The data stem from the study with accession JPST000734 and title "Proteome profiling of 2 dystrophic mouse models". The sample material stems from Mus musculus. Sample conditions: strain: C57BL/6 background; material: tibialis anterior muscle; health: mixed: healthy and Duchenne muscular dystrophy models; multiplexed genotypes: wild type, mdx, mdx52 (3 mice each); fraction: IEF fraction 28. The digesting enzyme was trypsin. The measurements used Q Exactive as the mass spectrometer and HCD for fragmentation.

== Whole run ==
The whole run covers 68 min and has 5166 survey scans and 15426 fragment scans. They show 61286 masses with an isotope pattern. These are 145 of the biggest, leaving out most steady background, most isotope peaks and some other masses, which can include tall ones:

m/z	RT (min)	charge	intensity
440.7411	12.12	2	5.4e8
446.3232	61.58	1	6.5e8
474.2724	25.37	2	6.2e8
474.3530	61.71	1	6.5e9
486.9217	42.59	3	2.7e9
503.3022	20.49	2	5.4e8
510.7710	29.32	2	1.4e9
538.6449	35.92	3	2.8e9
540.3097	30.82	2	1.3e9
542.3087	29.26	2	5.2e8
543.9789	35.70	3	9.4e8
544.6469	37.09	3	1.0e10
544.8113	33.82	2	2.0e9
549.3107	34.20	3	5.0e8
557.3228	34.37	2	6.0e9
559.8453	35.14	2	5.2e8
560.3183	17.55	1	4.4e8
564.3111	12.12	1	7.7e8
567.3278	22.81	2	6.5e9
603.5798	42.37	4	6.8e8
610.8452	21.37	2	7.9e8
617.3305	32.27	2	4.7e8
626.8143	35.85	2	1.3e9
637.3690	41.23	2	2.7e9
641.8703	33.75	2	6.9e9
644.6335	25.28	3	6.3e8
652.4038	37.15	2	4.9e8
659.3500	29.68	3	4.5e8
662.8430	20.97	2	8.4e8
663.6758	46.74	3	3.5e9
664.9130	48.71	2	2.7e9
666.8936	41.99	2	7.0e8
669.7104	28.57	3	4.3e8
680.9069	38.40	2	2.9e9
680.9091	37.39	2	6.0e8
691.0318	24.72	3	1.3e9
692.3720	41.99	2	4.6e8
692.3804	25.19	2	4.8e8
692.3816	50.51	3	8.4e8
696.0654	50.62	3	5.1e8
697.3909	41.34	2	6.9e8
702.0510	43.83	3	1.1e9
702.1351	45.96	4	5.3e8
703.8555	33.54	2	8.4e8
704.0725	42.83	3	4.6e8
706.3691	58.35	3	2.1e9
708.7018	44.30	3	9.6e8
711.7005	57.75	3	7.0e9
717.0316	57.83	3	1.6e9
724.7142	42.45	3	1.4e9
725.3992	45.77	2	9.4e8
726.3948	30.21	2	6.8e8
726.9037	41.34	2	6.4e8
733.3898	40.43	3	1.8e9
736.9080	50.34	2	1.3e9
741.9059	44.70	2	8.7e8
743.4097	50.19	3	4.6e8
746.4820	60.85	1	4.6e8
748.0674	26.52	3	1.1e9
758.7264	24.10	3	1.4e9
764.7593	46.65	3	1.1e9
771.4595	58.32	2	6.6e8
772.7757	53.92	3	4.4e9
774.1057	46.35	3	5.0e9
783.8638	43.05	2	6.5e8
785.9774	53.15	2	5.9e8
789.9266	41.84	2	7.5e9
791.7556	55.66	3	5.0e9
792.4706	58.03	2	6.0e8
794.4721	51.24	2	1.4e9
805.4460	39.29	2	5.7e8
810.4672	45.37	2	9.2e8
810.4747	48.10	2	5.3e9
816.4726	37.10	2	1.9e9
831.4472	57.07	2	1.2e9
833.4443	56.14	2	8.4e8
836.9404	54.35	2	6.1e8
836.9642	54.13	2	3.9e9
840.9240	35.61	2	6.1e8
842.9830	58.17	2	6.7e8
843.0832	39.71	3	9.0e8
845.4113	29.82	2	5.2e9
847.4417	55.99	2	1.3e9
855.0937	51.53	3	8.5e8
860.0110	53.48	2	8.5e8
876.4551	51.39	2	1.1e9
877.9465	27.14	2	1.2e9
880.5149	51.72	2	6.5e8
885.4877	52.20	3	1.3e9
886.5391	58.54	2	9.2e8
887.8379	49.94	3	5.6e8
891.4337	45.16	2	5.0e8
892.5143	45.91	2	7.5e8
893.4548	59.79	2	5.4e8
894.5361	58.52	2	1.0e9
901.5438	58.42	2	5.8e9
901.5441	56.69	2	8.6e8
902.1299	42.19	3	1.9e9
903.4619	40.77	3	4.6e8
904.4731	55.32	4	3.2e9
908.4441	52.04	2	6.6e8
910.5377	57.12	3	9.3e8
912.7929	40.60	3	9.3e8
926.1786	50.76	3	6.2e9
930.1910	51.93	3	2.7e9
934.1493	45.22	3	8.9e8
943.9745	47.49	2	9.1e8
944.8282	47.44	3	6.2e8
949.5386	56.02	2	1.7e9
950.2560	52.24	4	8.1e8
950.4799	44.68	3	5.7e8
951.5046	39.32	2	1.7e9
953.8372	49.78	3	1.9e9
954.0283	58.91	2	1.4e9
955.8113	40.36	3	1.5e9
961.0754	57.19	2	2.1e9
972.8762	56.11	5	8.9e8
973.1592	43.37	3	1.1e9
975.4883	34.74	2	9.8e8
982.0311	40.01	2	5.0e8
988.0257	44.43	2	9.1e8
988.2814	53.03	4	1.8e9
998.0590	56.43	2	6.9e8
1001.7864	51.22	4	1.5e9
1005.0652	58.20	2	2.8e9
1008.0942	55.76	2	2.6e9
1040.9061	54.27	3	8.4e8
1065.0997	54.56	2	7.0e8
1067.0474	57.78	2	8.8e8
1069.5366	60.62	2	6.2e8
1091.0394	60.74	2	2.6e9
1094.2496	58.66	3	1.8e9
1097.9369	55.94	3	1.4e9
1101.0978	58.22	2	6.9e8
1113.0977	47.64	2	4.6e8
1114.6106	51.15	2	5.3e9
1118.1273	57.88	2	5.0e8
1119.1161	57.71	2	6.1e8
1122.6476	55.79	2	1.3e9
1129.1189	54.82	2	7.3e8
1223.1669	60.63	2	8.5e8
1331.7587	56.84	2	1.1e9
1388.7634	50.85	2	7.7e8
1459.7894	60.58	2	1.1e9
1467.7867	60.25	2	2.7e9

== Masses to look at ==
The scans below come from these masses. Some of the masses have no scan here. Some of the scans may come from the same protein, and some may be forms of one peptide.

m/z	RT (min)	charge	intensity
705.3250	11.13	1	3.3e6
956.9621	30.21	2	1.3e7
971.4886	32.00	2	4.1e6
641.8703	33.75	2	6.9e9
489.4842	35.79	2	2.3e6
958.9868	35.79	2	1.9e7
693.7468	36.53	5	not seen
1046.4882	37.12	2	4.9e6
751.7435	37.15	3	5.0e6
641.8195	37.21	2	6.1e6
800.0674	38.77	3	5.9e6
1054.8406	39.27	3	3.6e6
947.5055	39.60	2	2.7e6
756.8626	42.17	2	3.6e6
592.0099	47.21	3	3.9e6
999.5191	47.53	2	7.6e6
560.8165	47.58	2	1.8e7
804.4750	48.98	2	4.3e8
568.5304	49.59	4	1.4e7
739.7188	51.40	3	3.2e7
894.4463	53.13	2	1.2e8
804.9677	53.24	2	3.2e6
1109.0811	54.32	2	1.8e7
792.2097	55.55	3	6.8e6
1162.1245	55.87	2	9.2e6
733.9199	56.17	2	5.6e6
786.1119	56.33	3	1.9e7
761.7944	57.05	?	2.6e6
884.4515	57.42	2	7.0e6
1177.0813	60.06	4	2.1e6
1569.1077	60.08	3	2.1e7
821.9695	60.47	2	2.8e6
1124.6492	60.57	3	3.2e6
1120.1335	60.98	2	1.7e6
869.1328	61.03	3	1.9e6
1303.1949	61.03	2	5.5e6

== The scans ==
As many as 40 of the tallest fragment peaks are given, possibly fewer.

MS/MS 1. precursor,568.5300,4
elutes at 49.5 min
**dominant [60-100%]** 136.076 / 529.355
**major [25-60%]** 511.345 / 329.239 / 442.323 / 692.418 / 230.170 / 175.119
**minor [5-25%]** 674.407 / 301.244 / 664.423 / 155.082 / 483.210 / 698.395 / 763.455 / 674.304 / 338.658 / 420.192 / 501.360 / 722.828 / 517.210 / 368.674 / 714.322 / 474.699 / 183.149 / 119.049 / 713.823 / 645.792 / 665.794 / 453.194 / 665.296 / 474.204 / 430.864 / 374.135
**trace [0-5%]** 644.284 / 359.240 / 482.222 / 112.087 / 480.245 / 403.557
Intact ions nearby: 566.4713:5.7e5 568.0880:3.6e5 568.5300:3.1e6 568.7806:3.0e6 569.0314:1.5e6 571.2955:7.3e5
ID: [+229.1629]-VLSYAPGPLDNDM[+15.9949]QQLAR, carrying a calcium ion in place of two protons (+37.947 Da) at an undetermined site 30% / [+229.1629]-VLSYAP[+15.9949]GPLDNDMQQLAR plus a calcium ion in place of two protons (+37.947 Da), site not determined 5% / something else 65%
Source protein: Sepiapterin reductase (Spr, Q64105), if the peptide is right
Peak identities under the best match: 175.12 y_1 | 359.24 y_3 | 329.24 b_1 | 442.32 b_2 | 529.36 b_3 | 692.42 b_4 | 763.46 b_5 | 698.40 y_6-64 | 511.35 b_3-18 | 674.41 b_4-18 | 301.24 a_1 | 501.36 a_3 | 664.42 a_4 | 155.08 int. PG | 480.25 int. PGPLD | 112.09 imm. R-17 | 136.08 imm. Y | 230.17 whole tag

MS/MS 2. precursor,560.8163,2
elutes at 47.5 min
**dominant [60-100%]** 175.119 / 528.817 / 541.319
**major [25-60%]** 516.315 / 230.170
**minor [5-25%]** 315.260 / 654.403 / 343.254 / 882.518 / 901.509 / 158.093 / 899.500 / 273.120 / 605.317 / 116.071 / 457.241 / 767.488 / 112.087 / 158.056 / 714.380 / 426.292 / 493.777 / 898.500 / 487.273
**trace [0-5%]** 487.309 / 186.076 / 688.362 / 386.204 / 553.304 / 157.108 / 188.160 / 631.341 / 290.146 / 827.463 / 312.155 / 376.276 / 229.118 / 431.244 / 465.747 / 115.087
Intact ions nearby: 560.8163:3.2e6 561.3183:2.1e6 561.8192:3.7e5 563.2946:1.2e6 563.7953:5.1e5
ID: [+229.1629]-LM[+15.9949]DLLDR 99%
Source protein: Rap1 GTPase-GDP dissociation stimulator 1 (Rap1gds1, E9Q912)
Peak identities: 175.12 y_1 | 290.15 y_2 | 516.32 y_4 | 631.34 y_5 | 343.25 b_1 | 605.32 b_3 | 157.11 y_1-18 | 158.09 y_1-17 | 273.12 y_2-17 | 386.20 y_3-17 | 714.38 y_6-64 | 426.29 b_2-64 | 541.32 b_3-64 | 654.40 b_4-64 | 767.49 b_5-64 | 882.52 b_6-64 | 315.26 a_1 | 528.82 precursor-64^2 | 112.09 imm. R-17 | 230.17 whole tag

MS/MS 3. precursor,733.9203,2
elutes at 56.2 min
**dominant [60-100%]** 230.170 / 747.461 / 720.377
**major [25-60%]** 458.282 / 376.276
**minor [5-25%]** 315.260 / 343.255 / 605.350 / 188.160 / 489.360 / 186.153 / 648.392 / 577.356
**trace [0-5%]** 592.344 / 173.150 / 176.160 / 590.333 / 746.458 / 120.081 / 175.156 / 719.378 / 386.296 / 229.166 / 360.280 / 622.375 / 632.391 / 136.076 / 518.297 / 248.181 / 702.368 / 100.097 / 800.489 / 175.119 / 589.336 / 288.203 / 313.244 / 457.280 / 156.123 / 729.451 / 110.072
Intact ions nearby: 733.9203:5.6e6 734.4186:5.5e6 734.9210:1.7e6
ID: [+229.1629]-IDFDE[-18.0106]FLK[+229.1629] 90%
Source protein: Troponin C, skeletal muscle (Tnnc2, P20801)
Peak identities: 376.28 y_1 | 489.36 y_2 | 747.46 y_4 | 343.26 b_1 | 458.28 b_2 | 605.35 b_3 | 720.38 b_4 | 729.45 y_4-18 | 702.37 b_4-18 | 315.26 a_1 | 577.36 a_3 | 120.08 imm. F | 230.17 whole tag

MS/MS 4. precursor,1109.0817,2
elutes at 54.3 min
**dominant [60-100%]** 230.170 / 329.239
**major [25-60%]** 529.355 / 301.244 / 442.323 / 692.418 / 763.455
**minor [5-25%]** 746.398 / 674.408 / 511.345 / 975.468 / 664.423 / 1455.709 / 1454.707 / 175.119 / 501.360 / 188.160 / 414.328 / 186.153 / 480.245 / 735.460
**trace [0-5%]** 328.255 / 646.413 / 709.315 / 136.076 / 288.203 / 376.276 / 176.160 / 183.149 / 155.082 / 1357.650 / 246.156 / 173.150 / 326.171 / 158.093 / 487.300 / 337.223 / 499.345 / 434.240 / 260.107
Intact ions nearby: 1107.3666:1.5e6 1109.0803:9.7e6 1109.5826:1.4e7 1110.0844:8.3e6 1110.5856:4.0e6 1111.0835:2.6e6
ID: [+229.1629]-VLSYAPGPLDNDMQQLAR 99%
Source protein: Sepiapterin reductase (Spr, Q64105)
Peak identities: 175.12 y_1 | 246.16 y_2 | 487.30 y_4 | 746.40 y_6 | 975.47 y_8 | 1357.65 y_12 | 1454.71 y_13 | 329.24 b_1 | 442.32 b_2 | 529.36 b_3 | 692.42 b_4 | 763.46 b_5 | 158.09 y_1-17 | 511.35 b_3-18 | 674.41 b_4-18 | 301.24 a_1 | 414.33 a_2 | 501.36 a_3 | 664.42 a_4 | 735.46 a_5 | 155.08 int. PG | 260.11 int. MQ | 326.17 int. PLD | 480.25 int. PGPLD | 136.08 imm. Y | 230.17 whole tag | 1455.71 y_13 iso1

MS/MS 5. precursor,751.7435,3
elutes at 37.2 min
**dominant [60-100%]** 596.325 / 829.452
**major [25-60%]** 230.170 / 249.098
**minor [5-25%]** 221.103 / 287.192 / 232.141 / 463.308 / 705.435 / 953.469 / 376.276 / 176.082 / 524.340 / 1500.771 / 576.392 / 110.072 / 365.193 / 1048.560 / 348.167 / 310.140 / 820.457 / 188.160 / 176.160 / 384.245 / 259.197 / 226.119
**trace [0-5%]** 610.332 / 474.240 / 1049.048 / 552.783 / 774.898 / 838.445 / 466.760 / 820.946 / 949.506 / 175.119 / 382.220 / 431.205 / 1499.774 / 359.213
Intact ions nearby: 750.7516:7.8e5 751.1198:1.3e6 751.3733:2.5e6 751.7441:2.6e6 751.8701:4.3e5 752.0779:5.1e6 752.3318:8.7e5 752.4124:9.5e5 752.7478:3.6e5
ID: [+229.1629]-GPPDPQRVEVEDEISK[+229.1629] 99%
Source protein: Myomesin-3 (Myom3, A2ABU4)
Peak identities: 376.28 y_1 | 463.31 y_2 | 576.39 y_3 | 705.44 y_4 | 820.46 y_5 | 949.51 y_6 | 829.45 y_12^2 | 287.19 b_1 | 384.25 b_2 | 596.33 b_4 | 774.90 b_12^2 | 820.95 y_12-17^2 | 259.20 a_1 | 226.12 int. PQ | 310.14 int. PPD | 382.22 int. PQR | 610.33 int. PQRVE | 230.17 whole tag

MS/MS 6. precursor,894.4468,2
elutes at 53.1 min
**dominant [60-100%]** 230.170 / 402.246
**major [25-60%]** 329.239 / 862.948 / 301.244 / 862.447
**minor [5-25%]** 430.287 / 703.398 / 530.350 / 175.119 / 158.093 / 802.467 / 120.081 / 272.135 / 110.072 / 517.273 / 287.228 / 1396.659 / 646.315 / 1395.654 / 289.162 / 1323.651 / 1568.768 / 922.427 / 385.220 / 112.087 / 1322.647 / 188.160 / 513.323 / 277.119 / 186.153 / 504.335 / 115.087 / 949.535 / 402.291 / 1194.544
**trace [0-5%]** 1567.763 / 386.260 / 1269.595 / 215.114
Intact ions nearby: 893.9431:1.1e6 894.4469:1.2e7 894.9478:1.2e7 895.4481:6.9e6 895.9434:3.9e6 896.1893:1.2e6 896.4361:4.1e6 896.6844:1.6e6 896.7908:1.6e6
ID: [+229.1629]-VTM[+15.9949]W[+3.9949]VFEEDIGGR 90%
Source protein: Glycerol-3-phosphate dehydrogenase [NAD(+)], cytoplasmic (Gpd1, P13707)
Peak identities: 175.12 y_1 | 289.16 y_3 | 402.25 y_4 | 517.27 y_5 | 646.32 y_6 | 922.43 y_8 | 329.24 b_1 | 430.29 b_2 | 158.09 y_1-17 | 215.11 y_2-17 | 272.14 y_3-17 | 385.22 y_4-17 | 1194.54 y_10-17 | 1395.65 y_12-64 | 513.32 b_3-64 | 703.40 b_4-64 | 802.47 b_5-64 | 949.54 b_6-64 | 1322.65 b_9-64 | 301.24 a_1 | 402.29 a_2 | 862.45 precursor-64^2 | 277.12 int. FE | 112.09 imm. R-17 | 120.08 imm. F | 230.17 whole tag | 862.95 precursor-64^2 iso1 | 1323.65 b_9-64 iso1 | 1396.66 y_12-64 iso1

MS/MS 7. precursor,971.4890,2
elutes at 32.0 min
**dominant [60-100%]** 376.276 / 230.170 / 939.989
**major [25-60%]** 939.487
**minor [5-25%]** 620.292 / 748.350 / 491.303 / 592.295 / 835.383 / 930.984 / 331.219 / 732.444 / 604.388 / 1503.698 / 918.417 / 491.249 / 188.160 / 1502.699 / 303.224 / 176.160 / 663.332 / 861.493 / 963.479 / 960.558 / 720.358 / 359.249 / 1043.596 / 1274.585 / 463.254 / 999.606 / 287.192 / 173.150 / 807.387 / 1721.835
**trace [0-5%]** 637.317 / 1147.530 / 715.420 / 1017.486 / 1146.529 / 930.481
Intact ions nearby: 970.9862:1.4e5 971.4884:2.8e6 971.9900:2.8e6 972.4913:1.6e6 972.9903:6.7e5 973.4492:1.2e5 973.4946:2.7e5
ID: [+229.1629]-TC[+57.0215]EQSM[+15.9949]VEQLDK[+229.1629] 99%
Source protein: BRCA2 and CDKN1A-interacting protein (Bccip, Q9CWI3)
Peak identities: 376.28 y_1 | 491.30 y_2 | 604.39 y_3 | 732.44 y_4 | 861.49 y_5 | 960.56 y_6 | 331.22 b_1 | 491.25 b_2 | 620.29 b_3 | 748.35 b_4 | 835.38 b_5 | 359.25 y_1-17 | 715.42 y_4-17 | 1043.60 y_7-64 | 918.42 b_6-64 | 1017.49 b_7-64 | 1146.53 b_8-64 | 1274.59 b_9-64 | 1502.70 b_11-64 | 303.22 a_1 | 463.25 a_2 | 592.30 a_3 | 720.36 a_4 | 807.39 a_5 | 939.49 precursor-64^2 | 230.17 whole tag | 939.99 precursor-64^2 iso1 | 1147.53 b_8-64 iso1 | 1503.70 b_11-64 iso1

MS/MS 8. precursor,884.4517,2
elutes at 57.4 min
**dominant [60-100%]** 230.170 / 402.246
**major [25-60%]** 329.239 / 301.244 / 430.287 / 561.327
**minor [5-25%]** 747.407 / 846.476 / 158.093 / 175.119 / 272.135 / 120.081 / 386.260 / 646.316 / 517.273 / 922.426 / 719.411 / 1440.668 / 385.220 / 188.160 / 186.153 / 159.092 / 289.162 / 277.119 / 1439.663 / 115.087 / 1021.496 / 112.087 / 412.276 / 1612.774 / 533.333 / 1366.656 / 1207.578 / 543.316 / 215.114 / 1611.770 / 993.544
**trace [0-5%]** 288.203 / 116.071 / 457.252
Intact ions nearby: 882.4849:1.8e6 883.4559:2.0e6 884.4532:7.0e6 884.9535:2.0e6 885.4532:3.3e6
Against scan 6, this peptide measures about 19.99 Da lighter. Shared peaks include that scan's b_1, b_2, y_1, y_3, y_4, y_5, y_6 and y_8.
ID: [+229.1629]-VTMWVFEEDIGGR 99%
Source protein: Glycerol-3-phosphate dehydrogenase [NAD(+)], cytoplasmic (Gpd1, P13707)
Peak identities: 175.12 y_1 | 289.16 y_3 | 402.25 y_4 | 517.27 y_5 | 646.32 y_6 | 922.43 y_8 | 1021.50 y_9 | 1207.58 y_10 | 1439.66 y_12 | 329.24 b_1 | 430.29 b_2 | 561.33 b_3 | 747.41 b_4 | 846.48 b_5 | 993.54 b_6 | 1366.66 b_9 | 158.09 y_1-17 | 215.11 y_2-17 | 272.14 y_3-17 | 385.22 y_4-17 | 412.28 b_2-18 | 543.32 b_3-18 | 301.24 a_1 | 533.33 a_3 | 719.41 a_4 | 277.12 int. FE | 112.09 imm. R-17 | 120.08 imm. F | 159.09 imm. W | 230.17 whole tag | 1440.67 y_12 iso1

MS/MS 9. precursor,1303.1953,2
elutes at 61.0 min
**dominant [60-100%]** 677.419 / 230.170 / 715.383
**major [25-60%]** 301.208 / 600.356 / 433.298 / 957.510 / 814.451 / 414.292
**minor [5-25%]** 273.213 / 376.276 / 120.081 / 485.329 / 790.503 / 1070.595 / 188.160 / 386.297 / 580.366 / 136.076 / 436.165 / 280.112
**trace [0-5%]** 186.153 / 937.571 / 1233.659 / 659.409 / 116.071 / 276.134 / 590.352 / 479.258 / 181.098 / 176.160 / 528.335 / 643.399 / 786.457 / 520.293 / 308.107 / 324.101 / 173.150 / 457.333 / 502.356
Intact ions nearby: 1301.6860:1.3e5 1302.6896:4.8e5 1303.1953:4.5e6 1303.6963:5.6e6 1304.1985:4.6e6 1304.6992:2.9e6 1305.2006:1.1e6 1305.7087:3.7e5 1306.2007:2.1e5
ID: [+229.1629]-ALADDVE[+14.0157]LYC[+57.0215]FQFLPFGK[+229.1629] 90%
Source protein: Carnitine O-palmitoyltransferase 1, muscle isoform (Cpt1b, Q924X2)
Peak identities: 376.28 y_1 | 433.30 y_2 | 580.37 y_3 | 677.42 y_4 | 790.50 y_5 | 937.57 y_6 | 301.21 b_1 | 414.29 b_2 | 485.33 b_3 | 600.36 b_4 | 715.38 b_5 | 814.45 b_6 | 957.51 b_7 | 1070.60 b_8 | 1233.66 b_9 | 659.41 y_4-18 | 273.21 a_1 | 386.30 a_2 | 457.33 a_3 | 786.46 a_6 | 276.13 int. FQ | 280.11 int. C[+57.0215]F-28 | 308.11 int. C[+57.0215]F | 324.10 int. YC[+57.0215] | 436.17 int. C[+57.0215]FQ | 120.08 imm. F | 136.08 imm. Y | 230.17 whole tag

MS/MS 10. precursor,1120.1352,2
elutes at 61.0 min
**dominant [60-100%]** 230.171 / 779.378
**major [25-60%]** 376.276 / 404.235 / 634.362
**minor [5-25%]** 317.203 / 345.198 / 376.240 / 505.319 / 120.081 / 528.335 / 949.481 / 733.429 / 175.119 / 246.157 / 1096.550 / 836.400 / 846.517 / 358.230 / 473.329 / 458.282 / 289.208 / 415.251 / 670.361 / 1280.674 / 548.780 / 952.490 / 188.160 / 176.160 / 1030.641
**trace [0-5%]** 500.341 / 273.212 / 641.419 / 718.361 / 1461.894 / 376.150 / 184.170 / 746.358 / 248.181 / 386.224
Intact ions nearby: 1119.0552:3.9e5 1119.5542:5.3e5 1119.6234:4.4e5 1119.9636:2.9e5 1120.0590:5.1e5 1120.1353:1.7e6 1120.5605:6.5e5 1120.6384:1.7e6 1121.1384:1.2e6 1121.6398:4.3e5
ID: [+229.1629]-SSPYDGLFIALLVEEK[+229.1629] 99%
Source protein: Glycoprotein endo-alpha-1,2-mannosidase (Manea, Q6NXH2)
Peak identities: 376.28 y_1 | 505.32 y_2 | 634.36 y_3 | 733.43 y_4 | 846.52 y_5 | 1030.64 y_7 | 317.20 b_1 | 404.24 b_2 | 779.38 b_5 | 836.40 b_6 | 949.48 b_7 | 1096.55 b_8 | 1280.67 b_10 | 386.22 b_2-18 | 289.21 a_1 | 376.24 a_2 | 376.15 int. PYD | 120.08 imm. F | 230.17 whole tag

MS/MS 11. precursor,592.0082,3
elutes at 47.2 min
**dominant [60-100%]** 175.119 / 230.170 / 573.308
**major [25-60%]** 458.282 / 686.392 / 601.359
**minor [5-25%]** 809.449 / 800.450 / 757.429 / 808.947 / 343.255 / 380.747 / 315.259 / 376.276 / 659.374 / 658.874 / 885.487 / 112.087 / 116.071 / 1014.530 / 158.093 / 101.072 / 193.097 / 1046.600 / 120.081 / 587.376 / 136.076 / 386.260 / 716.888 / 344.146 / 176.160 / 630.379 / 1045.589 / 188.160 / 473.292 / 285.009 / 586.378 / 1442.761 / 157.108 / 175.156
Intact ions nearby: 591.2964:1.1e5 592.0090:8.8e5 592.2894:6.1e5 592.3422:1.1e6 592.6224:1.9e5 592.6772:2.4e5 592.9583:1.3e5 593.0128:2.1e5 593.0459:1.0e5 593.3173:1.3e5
ID: [+229.1629]-IDDLAQEIK[+229.1629]DR 99%
Source protein: Laminin subunit alpha-2 (Lama2, Q60675)
Peak identities: 175.12 y_1 | 380.75 y_4^2 | 601.36 y_8^2 | 658.87 y_9^2 | 343.26 b_1 | 458.28 b_2 | 573.31 b_3 | 686.39 b_4 | 757.43 b_5 | 885.49 b_6 | 1014.53 b_7 | 800.45 b_10^2 | 157.11 y_1-18 | 158.09 y_1-17 | 630.38 y_3-17 | 315.26 a_1 | 344.15 int. DDL | 473.29 int. K[+229.1629]D | 586.38 int. IK[+229.1629]D | 101.07 imm. Q | 112.09 imm. R-17 | 230.17 whole tag | 659.37 y_9^2 iso1

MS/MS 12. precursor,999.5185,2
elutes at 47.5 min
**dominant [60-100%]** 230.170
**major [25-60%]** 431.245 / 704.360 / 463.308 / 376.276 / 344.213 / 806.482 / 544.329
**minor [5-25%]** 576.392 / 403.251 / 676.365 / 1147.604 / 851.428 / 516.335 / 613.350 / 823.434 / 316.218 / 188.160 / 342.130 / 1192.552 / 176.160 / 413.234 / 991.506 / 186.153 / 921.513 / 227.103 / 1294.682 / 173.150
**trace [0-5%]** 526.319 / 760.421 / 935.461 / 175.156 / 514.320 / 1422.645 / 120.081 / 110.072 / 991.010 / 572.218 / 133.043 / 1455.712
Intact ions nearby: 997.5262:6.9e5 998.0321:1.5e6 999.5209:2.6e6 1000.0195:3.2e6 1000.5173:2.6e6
ID: [+229.1629]-NSLC[+57.0215]FPEDTEISK[+229.1629] 99%
Source protein: Rho-associated protein kinase 2 (Rock2, P70336)
Peak identities: 376.28 y_1 | 463.31 y_2 | 576.39 y_3 | 806.48 y_5 | 921.51 y_6 | 1147.60 y_8 | 1294.68 y_9 | 344.21 b_1 | 431.25 b_2 | 544.33 b_3 | 704.36 b_4 | 851.43 b_5 | 1192.55 b_8 | 1422.65 b_10 | 413.23 b_2-18 | 526.32 b_3-18 | 316.22 a_1 | 403.25 a_2 | 516.34 a_3 | 676.37 a_4 | 823.43 a_5 | 991.01 precursor-17^2 | 227.10 int. PE | 342.13 int. PED | 572.22 int. PEDTE | 120.08 imm. F | 133.04 imm. C(cam) | 230.17 whole tag | 991.51 precursor-17^2 iso1

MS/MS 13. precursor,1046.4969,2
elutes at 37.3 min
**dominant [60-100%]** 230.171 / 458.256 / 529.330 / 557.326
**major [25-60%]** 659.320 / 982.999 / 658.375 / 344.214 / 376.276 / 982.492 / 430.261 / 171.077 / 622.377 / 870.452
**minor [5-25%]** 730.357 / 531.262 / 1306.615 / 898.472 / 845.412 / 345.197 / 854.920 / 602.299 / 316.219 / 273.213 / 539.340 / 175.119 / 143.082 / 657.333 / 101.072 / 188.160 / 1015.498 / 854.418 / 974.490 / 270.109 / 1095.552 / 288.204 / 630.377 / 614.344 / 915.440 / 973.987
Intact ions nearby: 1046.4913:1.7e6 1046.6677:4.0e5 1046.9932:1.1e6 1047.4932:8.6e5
ID: [+229.1629]-NNVTPDM[+15.9949]MEEM[+15.9949]YK[+229.1629] 35% / [+229.1629]-NNVTPDMM[+15.9949]EEM[+15.9949]YK[+229.1629] 30% / [+229.1629]-NNVTPDM[+15.9949]M[+15.9949]EEMYK[+229.1629] 30%
Source protein: Large ribosomal subunit protein uL18 (Rpl5, P47962)
Peak identities under the best match: 376.28 y_1 | 539.34 y_2 | 344.21 b_1 | 458.26 b_2 | 557.33 b_3 | 658.38 b_4 | 870.45 b_6 | 622.38 y_3-64 | 316.22 a_1 | 430.26 a_2 | 529.33 a_3 | 630.38 a_4 | 230.17 whole tag

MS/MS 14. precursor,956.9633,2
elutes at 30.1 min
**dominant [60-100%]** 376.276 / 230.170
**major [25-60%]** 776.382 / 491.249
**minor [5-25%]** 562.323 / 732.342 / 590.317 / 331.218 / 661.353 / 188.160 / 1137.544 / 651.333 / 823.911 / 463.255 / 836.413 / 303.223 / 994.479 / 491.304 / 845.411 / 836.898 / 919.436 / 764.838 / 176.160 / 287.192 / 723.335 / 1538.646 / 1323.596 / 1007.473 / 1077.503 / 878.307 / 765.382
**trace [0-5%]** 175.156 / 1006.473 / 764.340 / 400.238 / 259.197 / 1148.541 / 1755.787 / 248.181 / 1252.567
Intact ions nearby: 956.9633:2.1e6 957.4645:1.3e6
ID: [+229.1629]-TC[+57.0215]VADE[+14.0157]SAANC[+57.0215]DK[+229.1629] 90%
Source protein: Albumin (Alb, P07724)
Peak identities: 376.28 y_1 | 491.30 y_2 | 651.33 y_3 | 765.38 y_4 | 836.41 y_5 | 994.48 y_7 | 1137.54 y_8 | 1252.57 y_9 | 1323.60 y_10 | 331.22 b_1 | 491.25 b_2 | 590.32 b_3 | 661.35 b_4 | 776.38 b_5 | 919.44 b_6 | 1006.47 b_7 | 1077.50 b_8 | 1148.54 b_9 | 303.22 a_1 | 463.26 a_2 | 562.32 a_3 | 230.17 whole tag

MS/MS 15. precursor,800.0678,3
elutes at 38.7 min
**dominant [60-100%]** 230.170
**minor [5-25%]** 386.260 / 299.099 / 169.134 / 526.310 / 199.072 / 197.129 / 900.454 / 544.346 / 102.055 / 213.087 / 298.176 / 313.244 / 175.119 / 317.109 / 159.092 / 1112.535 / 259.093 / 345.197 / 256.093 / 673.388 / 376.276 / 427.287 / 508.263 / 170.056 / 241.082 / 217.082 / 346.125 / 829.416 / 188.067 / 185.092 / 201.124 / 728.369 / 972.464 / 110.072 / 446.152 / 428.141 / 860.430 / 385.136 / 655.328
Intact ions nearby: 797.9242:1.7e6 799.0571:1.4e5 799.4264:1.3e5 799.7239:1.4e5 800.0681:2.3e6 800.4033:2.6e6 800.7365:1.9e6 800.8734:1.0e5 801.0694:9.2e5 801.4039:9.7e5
ID: [+229.1629]-SEEWK[+100.0160]PVTPDATSDTHLR 40% / something else 60%
Source protein: Myomesin-3 (Myom3, A2ABU4), if the peptide is right
Peak identities: 175.12 y_1 | 526.31 y_4 | 728.37 y_6 | 829.42 y_7 | 900.45 y_8 | 1112.54 y_10 | 102.06 imm. E | 110.07 imm. H | 159.09 imm. W | 230.17 whole tag

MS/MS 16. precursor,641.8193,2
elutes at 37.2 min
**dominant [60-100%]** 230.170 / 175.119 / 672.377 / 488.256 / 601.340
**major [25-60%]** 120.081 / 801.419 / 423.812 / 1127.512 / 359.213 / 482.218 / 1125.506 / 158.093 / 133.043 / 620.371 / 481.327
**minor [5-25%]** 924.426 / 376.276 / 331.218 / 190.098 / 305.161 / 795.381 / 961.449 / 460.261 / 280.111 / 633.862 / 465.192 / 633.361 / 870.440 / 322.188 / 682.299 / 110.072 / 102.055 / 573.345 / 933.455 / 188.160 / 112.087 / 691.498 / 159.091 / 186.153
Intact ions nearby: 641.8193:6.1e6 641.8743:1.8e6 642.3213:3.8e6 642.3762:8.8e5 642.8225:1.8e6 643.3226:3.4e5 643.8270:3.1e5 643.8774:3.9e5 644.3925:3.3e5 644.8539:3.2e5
ID: [+229.1629]-EELAEC[+57.0215]FR 99%
Source protein: Troponin C, skeletal muscle (Tnnc2, P20801)
Peak identities: 175.12 y_1 | 322.19 y_2 | 482.22 y_3 | 682.30 y_5 | 795.38 y_6 | 924.43 y_7 | 359.21 b_1 | 488.26 b_2 | 601.34 b_3 | 672.38 b_4 | 801.42 b_5 | 961.45 b_6 | 158.09 y_1-17 | 305.16 y_2-17 | 465.19 y_3-17 | 331.22 a_1 | 460.26 a_2 | 573.35 a_3 | 933.46 a_6 | 102.06 imm. E | 112.09 imm. R-17 | 120.08 imm. F | 133.04 imm. C(cam) | 230.17 whole tag

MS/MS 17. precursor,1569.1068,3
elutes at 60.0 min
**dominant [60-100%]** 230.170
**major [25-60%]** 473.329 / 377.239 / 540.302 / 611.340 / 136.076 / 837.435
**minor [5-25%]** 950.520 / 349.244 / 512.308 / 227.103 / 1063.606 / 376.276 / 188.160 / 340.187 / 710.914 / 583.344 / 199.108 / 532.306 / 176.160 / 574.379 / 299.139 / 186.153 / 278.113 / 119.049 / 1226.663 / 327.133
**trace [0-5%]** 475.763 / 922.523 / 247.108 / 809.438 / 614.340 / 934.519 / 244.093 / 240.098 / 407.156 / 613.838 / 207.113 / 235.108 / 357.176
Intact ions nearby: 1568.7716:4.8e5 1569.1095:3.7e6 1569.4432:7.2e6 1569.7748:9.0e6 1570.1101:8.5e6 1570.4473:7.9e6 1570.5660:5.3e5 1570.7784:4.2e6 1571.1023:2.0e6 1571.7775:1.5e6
ID: [+229.1629]-FYAPELLYYAEQYNEILTQC[+57.0215]C[+57.0215]AEADK[+229.1629]ESC[+57.0215]LTPK[+229.1629] 90%
Source protein: Albumin (Alb, P07724)
Peak identities: 376.28 y_1 | 473.33 y_2 | 574.38 y_3 | 934.52 y_6 | 710.91 y_8^2 | 377.24 b_1 | 540.30 b_2 | 611.34 b_3 | 837.44 b_5 | 950.52 b_6 | 1063.61 b_7 | 1226.66 b_8 | 349.24 a_1 | 512.31 a_2 | 583.34 a_3 | 809.44 a_5 | 922.52 a_6 | 199.11 int. TP | 207.11 int. YA-28 | 227.10 int. PE | 235.11 int. YA | 244.09 int. NE | 278.11 int. YN | 299.14 int. YY-28 | 327.13 int. YY | 340.19 int. PEL | 357.18 int. NEI | 407.16 int. YNE | 136.08 imm. Y | 230.17 whole tag

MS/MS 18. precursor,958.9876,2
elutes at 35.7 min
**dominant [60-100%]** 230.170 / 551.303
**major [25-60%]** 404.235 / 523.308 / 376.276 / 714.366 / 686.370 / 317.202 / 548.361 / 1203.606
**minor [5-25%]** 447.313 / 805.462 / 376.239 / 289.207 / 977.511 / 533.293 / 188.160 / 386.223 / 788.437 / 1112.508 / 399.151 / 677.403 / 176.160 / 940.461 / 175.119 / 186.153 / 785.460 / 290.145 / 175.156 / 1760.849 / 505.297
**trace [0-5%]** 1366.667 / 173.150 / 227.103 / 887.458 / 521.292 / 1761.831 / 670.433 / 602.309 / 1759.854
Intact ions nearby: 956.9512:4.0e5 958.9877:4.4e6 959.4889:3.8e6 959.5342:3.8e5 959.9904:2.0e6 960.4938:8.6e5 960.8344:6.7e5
ID: [+229.1629]-SSFYPEGDQETAK[+229.1629] 99%
Source protein: Bcl-2-associated transcription factor 1 (Bclaf1, Q8K019)
Peak identities: 376.28 y_1 | 447.31 y_2 | 548.36 y_3 | 677.40 y_4 | 805.46 y_5 | 977.51 y_7 | 1203.61 y_9 | 602.31 y_9^2 | 1366.67 y_10 | 317.20 b_1 | 404.24 b_2 | 551.30 b_3 | 714.37 b_4 | 940.46 b_6 | 1112.51 b_8 | 788.44 y_5-17 | 386.22 b_2-18 | 533.29 b_3-18 | 289.21 a_1 | 376.24 a_2 | 523.31 a_3 | 686.37 a_4 | 227.10 int. PE | 399.15 int. PEGD | 230.17 whole tag

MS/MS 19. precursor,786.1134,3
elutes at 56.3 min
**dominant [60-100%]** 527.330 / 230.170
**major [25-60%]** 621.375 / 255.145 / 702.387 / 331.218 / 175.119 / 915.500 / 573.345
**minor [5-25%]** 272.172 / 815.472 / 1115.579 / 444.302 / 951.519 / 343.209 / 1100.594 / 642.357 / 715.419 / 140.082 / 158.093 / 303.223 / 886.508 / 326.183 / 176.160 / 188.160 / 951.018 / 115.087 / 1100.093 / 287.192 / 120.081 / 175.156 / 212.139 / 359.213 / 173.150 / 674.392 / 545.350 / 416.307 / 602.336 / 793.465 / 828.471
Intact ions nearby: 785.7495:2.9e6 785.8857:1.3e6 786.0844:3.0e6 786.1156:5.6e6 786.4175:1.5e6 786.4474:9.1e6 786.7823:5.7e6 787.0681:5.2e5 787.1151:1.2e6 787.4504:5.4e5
ID: [+229.1629]-TLEELANDIK[+229.1629]EDAIAPR 99%
Source protein: Endothelial cell-selective adhesion molecule (Esam, Q925F2)
Peak identities: 175.12 y_1 | 272.17 y_2 | 343.21 y_3 | 527.33 y_5 | 642.36 y_6 | 621.38 y_9^2 | 331.22 b_1 | 444.30 b_2 | 573.35 b_3 | 702.39 b_4 | 815.47 b_5 | 886.51 b_6 | 1115.58 b_8 | 793.47 b_10^2 | 915.50 b_12^2 | 951.02 b_13^2 | 158.09 y_1-17 | 255.15 y_2-17 | 326.18 y_3-17 | 303.22 a_1 | 416.31 a_2 | 545.35 a_3 | 674.39 a_4 | 602.34 int. K[+229.1629]ED | 715.42 int. DIK[+229.1629]E | 230.17 whole tag | 951.52 b_13^2 iso1

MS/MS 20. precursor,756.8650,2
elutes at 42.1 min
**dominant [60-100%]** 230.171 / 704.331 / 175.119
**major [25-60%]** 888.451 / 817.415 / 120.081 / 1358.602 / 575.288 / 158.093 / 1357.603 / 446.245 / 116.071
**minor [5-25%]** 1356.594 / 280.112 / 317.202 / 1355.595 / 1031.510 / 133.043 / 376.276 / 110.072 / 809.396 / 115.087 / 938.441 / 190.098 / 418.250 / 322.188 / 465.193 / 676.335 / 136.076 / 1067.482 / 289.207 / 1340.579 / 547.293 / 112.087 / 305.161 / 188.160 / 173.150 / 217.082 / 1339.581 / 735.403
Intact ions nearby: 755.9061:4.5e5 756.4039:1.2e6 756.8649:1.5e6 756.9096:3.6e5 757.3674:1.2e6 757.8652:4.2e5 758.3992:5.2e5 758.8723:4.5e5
Relative to scan 16, the neutral mass is about 230.09 Da heavier. The peaks in common include scan 16's y_1 and y_2. Moved by the same mass: scan 16's b_5 to 1031.51 (b_7 here).
ID: [+229.1629]-SEEELAE[+14.0157]C[+57.0215]FR 90%
Source protein: Troponin C, skeletal muscle (Tnnc2, P20801)
Peak identities: 175.12 y_1 | 322.19 y_2 | 809.40 y_6 | 938.44 y_7 | 1067.48 y_8 | 317.20 b_1 | 446.25 b_2 | 575.29 b_3 | 704.33 b_4 | 817.42 b_5 | 888.45 b_6 | 1031.51 b_7 | 158.09 y_1-17 | 305.16 y_2-17 | 465.19 y_3-17 | 289.21 a_1 | 418.25 a_2 | 547.29 a_3 | 676.34 a_4 | 112.09 imm. R-17 | 120.08 imm. F | 133.04 imm. C(cam) | 230.17 whole tag

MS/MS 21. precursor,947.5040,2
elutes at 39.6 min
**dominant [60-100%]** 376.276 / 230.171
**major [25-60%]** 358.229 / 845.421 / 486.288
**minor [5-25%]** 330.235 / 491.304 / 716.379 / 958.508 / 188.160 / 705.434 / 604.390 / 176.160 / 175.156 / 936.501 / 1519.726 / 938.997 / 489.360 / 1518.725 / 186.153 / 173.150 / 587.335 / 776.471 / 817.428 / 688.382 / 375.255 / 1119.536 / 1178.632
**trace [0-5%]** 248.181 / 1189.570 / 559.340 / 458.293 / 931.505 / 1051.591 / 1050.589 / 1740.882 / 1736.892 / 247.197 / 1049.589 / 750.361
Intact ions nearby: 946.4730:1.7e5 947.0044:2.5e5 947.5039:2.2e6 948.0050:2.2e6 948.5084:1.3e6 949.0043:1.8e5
ID: [+229.1629]-QQTEELC[+57.0215]ATIDK[+229.1629] 99%
Source protein: Muscular LMNA-interacting protein (Mlip, Q5FW52)
Peak identities: 376.28 y_1 | 491.30 y_2 | 604.39 y_3 | 705.43 y_4 | 776.47 y_5 | 936.50 y_6 | 1049.59 y_7 | 1178.63 y_8 | 358.23 b_1 | 486.29 b_2 | 587.34 b_3 | 716.38 b_4 | 845.42 b_5 | 958.51 b_6 | 1189.57 b_8 | 1518.73 b_11 | 330.24 a_1 | 458.29 a_2 | 559.34 a_3 | 688.38 a_4 | 817.43 a_5 | 939.00 precursor-17^2 | 230.17 whole tag | 1519.73 b_11 iso1

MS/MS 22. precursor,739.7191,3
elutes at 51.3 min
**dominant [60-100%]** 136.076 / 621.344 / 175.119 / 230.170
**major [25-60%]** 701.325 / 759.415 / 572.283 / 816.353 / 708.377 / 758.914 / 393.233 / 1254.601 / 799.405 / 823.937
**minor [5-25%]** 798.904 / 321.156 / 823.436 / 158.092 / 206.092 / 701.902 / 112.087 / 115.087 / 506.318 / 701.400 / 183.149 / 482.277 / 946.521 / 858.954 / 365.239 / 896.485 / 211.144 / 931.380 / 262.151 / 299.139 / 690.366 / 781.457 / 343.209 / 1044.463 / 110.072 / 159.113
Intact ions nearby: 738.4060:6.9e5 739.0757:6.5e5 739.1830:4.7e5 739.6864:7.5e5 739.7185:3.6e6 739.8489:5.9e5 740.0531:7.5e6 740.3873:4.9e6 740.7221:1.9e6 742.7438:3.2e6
ID: [+229.1629]-YLDSVRPLLDDEAYYR 99%
Source protein: Carnitine O-palmitoyltransferase 1, muscle isoform (Cpt1b, Q924X2)
Peak identities: 175.12 y_1 | 572.28 y_4 | 701.33 y_5 | 816.35 y_6 | 931.38 y_7 | 1044.46 y_8 | 1254.60 y_10 | 798.90 y_13^2 | 393.23 b_1 | 506.32 b_2 | 621.34 b_3 | 708.38 b_4 | 482.28 b_6^2 | 701.40 b_10^2 | 758.91 b_11^2 | 823.44 b_12^2 | 858.95 b_13^2 | 158.09 y_1-17 | 321.16 y_2-17 | 690.37 b_4-18 | 946.52 b_6-17 | 365.24 a_1 | 183.15 int. PL-28 | 211.14 int. PL | 343.21 int. SVR | 112.09 imm. R-17 | 136.08 imm. Y | 230.17 whole tag | 701.90 b_10^2 iso1 | 759.42 b_11^2 iso1 | 799.41 y_13^2 iso1 | 823.94 b_12^2 iso1

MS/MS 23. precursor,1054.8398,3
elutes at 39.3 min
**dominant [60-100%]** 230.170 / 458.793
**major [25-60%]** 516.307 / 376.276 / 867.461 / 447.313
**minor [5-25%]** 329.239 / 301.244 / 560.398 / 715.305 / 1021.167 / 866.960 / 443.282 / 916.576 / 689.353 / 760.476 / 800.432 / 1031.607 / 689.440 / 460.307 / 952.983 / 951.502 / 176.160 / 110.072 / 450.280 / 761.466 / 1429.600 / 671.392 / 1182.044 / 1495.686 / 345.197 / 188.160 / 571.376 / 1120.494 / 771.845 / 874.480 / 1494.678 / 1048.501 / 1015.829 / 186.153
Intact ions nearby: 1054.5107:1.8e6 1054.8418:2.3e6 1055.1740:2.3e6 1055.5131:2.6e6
ID: [+229.1629]-VNK[+100.0160]EC[+57.0215]C[+57.0215]HGDLLEC[+57.0215]ADDRAELAK[+229.1629] picked at isotope +1 90%
Source protein: Albumin (Alb, P07724)
Peak identities: 376.28 y_1 | 447.31 y_2 | 560.40 y_3 | 689.44 y_4 | 760.48 y_5 | 916.58 y_6 | 458.79 y_6^2 | 1031.61 y_7 | 516.31 y_7^2 | 689.35 y_10^2 | 866.96 y_13^2 | 952.98 y_15^2 | 329.24 b_1 | 443.28 b_2 | 671.39 b_3 | 800.43 b_4 | 1120.49 b_6 | 1429.60 b_9 | 715.31 b_9^2 | 771.85 b_10^2 | 450.28 y_6-17^2 | 301.24 a_1 | 1048.50 precursor-18^3 | 110.07 imm. H | 230.17 whole tag | 867.46 y_13^2 iso1

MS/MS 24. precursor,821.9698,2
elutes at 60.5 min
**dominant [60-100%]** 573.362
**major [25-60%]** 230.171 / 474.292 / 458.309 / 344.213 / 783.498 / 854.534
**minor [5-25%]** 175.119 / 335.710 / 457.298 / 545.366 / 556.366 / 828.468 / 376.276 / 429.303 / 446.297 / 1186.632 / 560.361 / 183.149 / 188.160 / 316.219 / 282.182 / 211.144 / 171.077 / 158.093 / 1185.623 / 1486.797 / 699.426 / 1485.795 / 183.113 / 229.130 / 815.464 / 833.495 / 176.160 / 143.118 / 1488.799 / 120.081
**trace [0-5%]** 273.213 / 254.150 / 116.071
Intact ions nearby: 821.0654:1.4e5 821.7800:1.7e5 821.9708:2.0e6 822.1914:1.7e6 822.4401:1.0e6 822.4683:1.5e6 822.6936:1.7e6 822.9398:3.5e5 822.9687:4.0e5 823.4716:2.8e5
ID: [+229.1629]-NIVE[+14.0157]EIEDLVAR 85% / something else 15%
Source protein: Dolichyl-diphosphooligosaccharide--protein glycosyltransferase subunit 2 (Rpn2, Q9DBG6)
Peak identities: 175.12 y_1 | 458.31 y_4 | 815.46 y_7 | 1186.63 y_10 | 344.21 b_1 | 457.30 b_2 | 556.37 b_3 | 699.43 b_4 | 828.47 b_5 | 1185.62 b_8 | 158.09 y_1-17 | 229.13 y_2-17 | 316.22 a_1 | 429.30 a_2 | 230.17 whole tag

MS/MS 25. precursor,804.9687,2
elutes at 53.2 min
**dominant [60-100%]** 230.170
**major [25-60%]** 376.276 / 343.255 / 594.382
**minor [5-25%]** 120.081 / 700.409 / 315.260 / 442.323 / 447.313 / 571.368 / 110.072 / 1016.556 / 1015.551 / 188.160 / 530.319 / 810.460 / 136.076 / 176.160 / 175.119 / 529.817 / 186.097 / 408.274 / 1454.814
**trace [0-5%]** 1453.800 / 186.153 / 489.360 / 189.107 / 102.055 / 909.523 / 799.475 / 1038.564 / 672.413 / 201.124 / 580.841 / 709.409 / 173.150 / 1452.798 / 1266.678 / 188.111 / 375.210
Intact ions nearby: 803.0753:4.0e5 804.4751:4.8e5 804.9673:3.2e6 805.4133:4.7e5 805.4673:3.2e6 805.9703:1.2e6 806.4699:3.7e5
ID: [+229.1629]-LVQ[+0.9840]EVTDFAK[+229.1629] 99%
Source protein: Albumin (Alb, P07724)
Peak identities: 376.28 y_1 | 447.31 y_2 | 594.38 y_3 | 709.41 y_4 | 810.46 y_5 | 909.52 y_6 | 1038.56 y_7 | 1266.68 y_9 | 343.26 b_1 | 442.32 b_2 | 571.37 b_3 | 700.41 b_4 | 799.48 b_5 | 1015.55 b_7 | 315.26 a_1 | 672.41 a_4 | 201.12 int. VT | 102.06 imm. E | 120.08 imm. F | 230.17 whole tag | 1016.56 b_7 iso1

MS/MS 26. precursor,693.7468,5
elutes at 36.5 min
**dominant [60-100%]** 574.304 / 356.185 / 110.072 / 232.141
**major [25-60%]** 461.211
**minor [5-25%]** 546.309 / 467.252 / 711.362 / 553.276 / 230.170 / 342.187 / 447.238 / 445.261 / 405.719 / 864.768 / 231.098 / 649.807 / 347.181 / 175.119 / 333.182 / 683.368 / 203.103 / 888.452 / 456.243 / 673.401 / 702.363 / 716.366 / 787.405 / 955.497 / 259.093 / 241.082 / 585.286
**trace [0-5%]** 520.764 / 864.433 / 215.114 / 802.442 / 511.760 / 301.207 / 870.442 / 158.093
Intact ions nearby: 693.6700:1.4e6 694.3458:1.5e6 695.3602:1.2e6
ID: [+229.1629]-ASGEHVTEEEIESLM[+15.9949]K[+229.1629]DGDK[+229.1629]N[+0.9840]NDGR 95%
Source protein: Troponin C, skeletal muscle (Tnnc2, P20801)
Peak identities: 175.12 y_1 | 232.14 y_2 | 461.21 y_4 | 467.25 y_6^2 | 553.28 y_8^2 | 301.21 b_1 | 445.26 b_3 | 574.30 b_4 | 711.36 b_5 | 356.19 b_5^2 | 405.72 b_6^2 | 456.24 b_7^2 | 520.76 b_8^2 | 585.29 b_9^2 | 649.81 b_10^2 | 158.09 y_1-17 | 215.11 y_2-17 | 347.18 b_5-18^2 | 447.24 b_7-18^2 | 511.76 b_8-18^2 | 546.31 a_4 | 683.37 a_5 | 203.10 int. TE-28 | 231.10 int. TE | 241.08 int. EE-18 | 259.09 int. EE | 702.36 int. DK[+229.1629]N[+0.9840]N | 110.07 imm. H | 230.17 whole tag

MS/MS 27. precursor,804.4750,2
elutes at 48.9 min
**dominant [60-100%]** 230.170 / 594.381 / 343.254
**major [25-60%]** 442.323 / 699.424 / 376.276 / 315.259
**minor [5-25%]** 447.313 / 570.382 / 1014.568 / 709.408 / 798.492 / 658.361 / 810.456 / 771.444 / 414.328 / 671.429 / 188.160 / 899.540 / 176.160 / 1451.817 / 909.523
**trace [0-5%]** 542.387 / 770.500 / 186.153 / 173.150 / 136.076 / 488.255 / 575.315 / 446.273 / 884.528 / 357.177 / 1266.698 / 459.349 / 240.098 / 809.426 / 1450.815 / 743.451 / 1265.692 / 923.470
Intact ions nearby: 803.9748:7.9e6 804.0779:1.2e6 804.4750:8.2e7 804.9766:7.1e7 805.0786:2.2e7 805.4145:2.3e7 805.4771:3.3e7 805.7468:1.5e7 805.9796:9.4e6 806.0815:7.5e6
Against scan 25, this peptide measures about 0.99 Da lighter. Shared peaks include scan 25's b_1, b_2, y_1, y_2, y_3, y_4, y_5 and y_6. Moved by the same mass: that scan's b_3 to 570.38, b_4 to 699.42, b_5 to 798.49, b_7 to 1014.57, y_9 to 1265.69.
ID: [+229.1629]-LVQEVTDFAK[+229.1629] 99%
Source protein: Albumin (Alb, P07724)
Peak identities: 376.28 y_1 | 447.31 y_2 | 594.38 y_3 | 709.41 y_4 | 810.46 y_5 | 909.52 y_6 | 1265.69 y_9 | 343.25 b_1 | 442.32 b_2 | 570.38 b_3 | 699.42 b_4 | 798.49 b_5 | 899.54 b_6 | 1014.57 b_7 | 315.26 a_1 | 414.33 a_2 | 542.39 a_3 | 671.43 a_4 | 770.50 a_5 | 357.18 int. VQE | 230.17 whole tag | 1266.70 y_9 iso1
Probably mixed in: [+229.1629]-EELGLIEQAYDNPHEALSR/3 at m/z 805.08, with 446.27 y_4 | 488.26 b_2 | 575.32 y_5 | 658.36 b_4 | 771.44 b_5 | 809.43 y_7 | 884.53 b_6 | 923.47 y_8

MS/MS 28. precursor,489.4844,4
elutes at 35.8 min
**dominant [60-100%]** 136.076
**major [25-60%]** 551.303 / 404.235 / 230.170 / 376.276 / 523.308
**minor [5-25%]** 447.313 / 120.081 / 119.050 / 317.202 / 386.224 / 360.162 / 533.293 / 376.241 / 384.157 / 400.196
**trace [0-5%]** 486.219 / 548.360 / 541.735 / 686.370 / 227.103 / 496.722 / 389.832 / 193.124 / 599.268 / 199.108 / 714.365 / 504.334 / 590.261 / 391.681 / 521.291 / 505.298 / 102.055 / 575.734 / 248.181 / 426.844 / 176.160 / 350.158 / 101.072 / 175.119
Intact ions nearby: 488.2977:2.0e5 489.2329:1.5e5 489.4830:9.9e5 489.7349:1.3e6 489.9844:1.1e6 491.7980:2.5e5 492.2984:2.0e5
Compared with scan 18, the neutral mass is about 37.95 Da heavier. The peaks in common include scan 18's b_1, b_2, b_3, b_4, y_1, y_2 and y_3.
ID: [+229.1629]-SSFYPEGDQETAK[+229.1629] + a calcium ion in place of two protons (+37.947 Da) (site open) 90%
Source protein: Bcl-2-associated transcription factor 1 (Bclaf1, Q8K019)
Peak identities: 376.28 y_1 | 447.31 y_2 | 548.36 y_3 | 317.20 b_1 | 404.24 b_2 | 551.30 b_3 | 714.37 b_4 | 386.22 b_2-18 | 533.29 b_3-18 | 376.24 a_2 | 523.31 a_3 | 686.37 a_4 | 199.11 int. PE-28 | 227.10 int. PE | 101.07 imm. Q | 102.06 imm. E | 120.08 imm. F | 136.08 imm. Y | 230.17 whole tag

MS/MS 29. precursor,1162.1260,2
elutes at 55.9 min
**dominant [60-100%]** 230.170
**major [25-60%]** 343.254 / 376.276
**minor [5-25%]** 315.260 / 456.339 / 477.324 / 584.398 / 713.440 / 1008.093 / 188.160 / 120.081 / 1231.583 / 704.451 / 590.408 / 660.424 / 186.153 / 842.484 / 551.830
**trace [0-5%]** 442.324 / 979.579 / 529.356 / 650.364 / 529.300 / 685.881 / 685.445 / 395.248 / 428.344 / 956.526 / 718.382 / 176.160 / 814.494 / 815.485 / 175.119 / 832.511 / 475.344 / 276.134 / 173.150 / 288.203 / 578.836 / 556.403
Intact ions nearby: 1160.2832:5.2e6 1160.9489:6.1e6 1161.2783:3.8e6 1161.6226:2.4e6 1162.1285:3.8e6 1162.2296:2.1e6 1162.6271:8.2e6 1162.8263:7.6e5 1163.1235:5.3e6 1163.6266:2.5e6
ID: [+229.1629]-LLQEENC[+57.0215]DIFQNLTK[+229.1629] 99%
Source protein: 3',5'-cyclic-AMP phosphodiesterase 4D (Pde4d, Q01063)
Peak identities: 376.28 y_1 | 477.32 y_2 | 590.41 y_3 | 704.45 y_4 | 832.51 y_5 | 979.58 y_6 | 343.25 b_1 | 456.34 b_2 | 584.40 b_3 | 713.44 b_4 | 842.48 b_5 | 956.53 b_6 | 1231.58 b_8 | 814.49 y_5-18 | 815.49 y_5-17 | 315.26 a_1 | 428.34 a_2 | 556.40 a_3 | 685.45 a_4 | 276.13 int. FQ | 120.08 imm. F | 230.17 whole tag

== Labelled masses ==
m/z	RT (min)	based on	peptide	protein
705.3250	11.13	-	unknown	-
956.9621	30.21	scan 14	[+229.1629]-TC[+57.0215]VADE[+14.0157]SAANC[+57.0215]DK[+229.1629]	Alb
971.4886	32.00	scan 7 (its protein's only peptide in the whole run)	[+229.1629]-TC[+57.0215]EQSM[+15.9949]VEQLDK[+229.1629]	Bccip (rests on one peptide)
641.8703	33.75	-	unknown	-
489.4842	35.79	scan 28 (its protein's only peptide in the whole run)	[+229.1629]-SSFYPEGDQETAK[+229.1629] with a calcium ion in place of two protons (+37.947 Da); the site is not settled	Bclaf1 (rests on one peptide)
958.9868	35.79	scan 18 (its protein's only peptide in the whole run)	[+229.1629]-SSFYPEGDQETAK[+229.1629]	Bclaf1 (rests on one peptide)
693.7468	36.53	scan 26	[+229.1629]-ASGEHVTEEEIESLM[+15.9949]K[+229.1629]DGDK[+229.1629]N[+0.9840]NDGR	Tnnc2
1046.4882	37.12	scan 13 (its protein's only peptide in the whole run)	[+229.1629]-NNVTPDM[+15.9949]MEEM[+15.9949]YK[+229.1629] (site uncertain)	Rpl5 (rests on one peptide)
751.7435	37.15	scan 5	[+229.1629]-GPPDPQRVEVEDEISK[+229.1629]	Myom3
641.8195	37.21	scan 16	[+229.1629]-EELAEC[+57.0215]FR	Tnnc2
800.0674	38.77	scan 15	[+229.1629]-SEEWK[+100.0160]PVTPDATSDTHLR (only a guess)	Myom3, if the peptide is right
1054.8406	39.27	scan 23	[+229.1629]-VNK[+100.0160]EC[+57.0215]C[+57.0215]HGDLLEC[+57.0215]ADDRAELAK[+229.1629] picked at isotope +1	Alb
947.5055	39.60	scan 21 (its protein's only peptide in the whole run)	[+229.1629]-QQTEELC[+57.0215]ATIDK[+229.1629]	Mlip (rests on one peptide)
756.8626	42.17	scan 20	[+229.1629]-SEEELAE[+14.0157]C[+57.0215]FR	Tnnc2
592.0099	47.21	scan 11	[+229.1629]-IDDLAQEIK[+229.1629]DR	Lama2
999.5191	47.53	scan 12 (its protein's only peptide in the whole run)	[+229.1629]-NSLC[+57.0215]FPEDTEISK[+229.1629]	Rock2 (rests on one peptide)
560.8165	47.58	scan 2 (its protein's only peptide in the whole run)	[+229.1629]-LM[+15.9949]DLLDR	Rap1gds1 (rests on one peptide)
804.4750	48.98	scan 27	[+229.1629]-LVQEVTDFAK[+229.1629]	Alb
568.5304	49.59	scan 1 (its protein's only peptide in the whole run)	[+229.1629]-VLSYAPGPLDNDM[+15.9949]QQLAR with a calcium ion in place of two protons (+37.947 Da); the site is not settled (only a guess)	Spr, if the peptide is right (rests on one peptide)
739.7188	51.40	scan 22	[+229.1629]-YLDSVRPLLDDEAYYR	Cpt1b
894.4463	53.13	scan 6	[+229.1629]-VTM[+15.9949]W[+3.9949]VFEEDIGGR	Gpd1
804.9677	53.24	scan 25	[+229.1629]-LVQ[+0.9840]EVTDFAK[+229.1629]	Alb
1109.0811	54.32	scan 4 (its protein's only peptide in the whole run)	[+229.1629]-VLSYAPGPLDNDMQQLAR	Spr (rests on one peptide)
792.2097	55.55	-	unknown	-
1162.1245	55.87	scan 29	[+229.1629]-LLQEENC[+57.0215]DIFQNLTK[+229.1629]	Pde4d
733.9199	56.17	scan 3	[+229.1629]-IDFDE[-18.0106]FLK[+229.1629]	Tnnc2
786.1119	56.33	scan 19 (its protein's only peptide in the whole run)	[+229.1629]-TLEELANDIK[+229.1629]EDAIAPR	Esam (rests on one peptide)
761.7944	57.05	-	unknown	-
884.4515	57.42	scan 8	[+229.1629]-VTMWVFEEDIGGR	Gpd1
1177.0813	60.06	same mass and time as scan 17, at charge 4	[+229.1629]-FYAPELLYYAEQYNEILTQC[+57.0215]C[+57.0215]AEADK[+229.1629]ESC[+57.0215]LTPK[+229.1629]	Alb
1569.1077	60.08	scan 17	[+229.1629]-FYAPELLYYAEQYNEILTQC[+57.0215]C[+57.0215]AEADK[+229.1629]ESC[+57.0215]LTPK[+229.1629]	Alb
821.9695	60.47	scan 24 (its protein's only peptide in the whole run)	[+229.1629]-NIVE[+14.0157]EIEDLVAR	Rpn2 (rests on one peptide)
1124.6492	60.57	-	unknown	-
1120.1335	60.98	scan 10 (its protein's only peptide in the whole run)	[+229.1629]-SSPYDGLFIALLVEEK[+229.1629]	Manea (rests on one peptide)
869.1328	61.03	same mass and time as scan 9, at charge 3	[+229.1629]-ALADDVE[+14.0157]LYC[+57.0215]FQFLPFGK[+229.1629]	Cpt1b
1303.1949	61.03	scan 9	[+229.1629]-ALADDVE[+14.0157]LYC[+57.0215]FQFLPFGK[+229.1629]	Cpt1b

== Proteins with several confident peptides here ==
- Scans 3, 16, 20 and 26: 4 peptides of Troponin C, skeletal muscle (Tnnc2, P20801). These scans cover residues 92-101 and 122-154 of its 160 residues.
- Scans 9 and 22: 2 peptides of Carnitine O-palmitoyltransferase 1, muscle isoform (Cpt1b, Q924X2). These scans cover residues 188-203 and 539-556 of its 772 residues.
- Scans 14, 17, 23, 25 and 27: 4 peptides of Albumin (Alb, P07724). These scans cover residues 66-88, 173-205 and 265-286 of its 608 residues.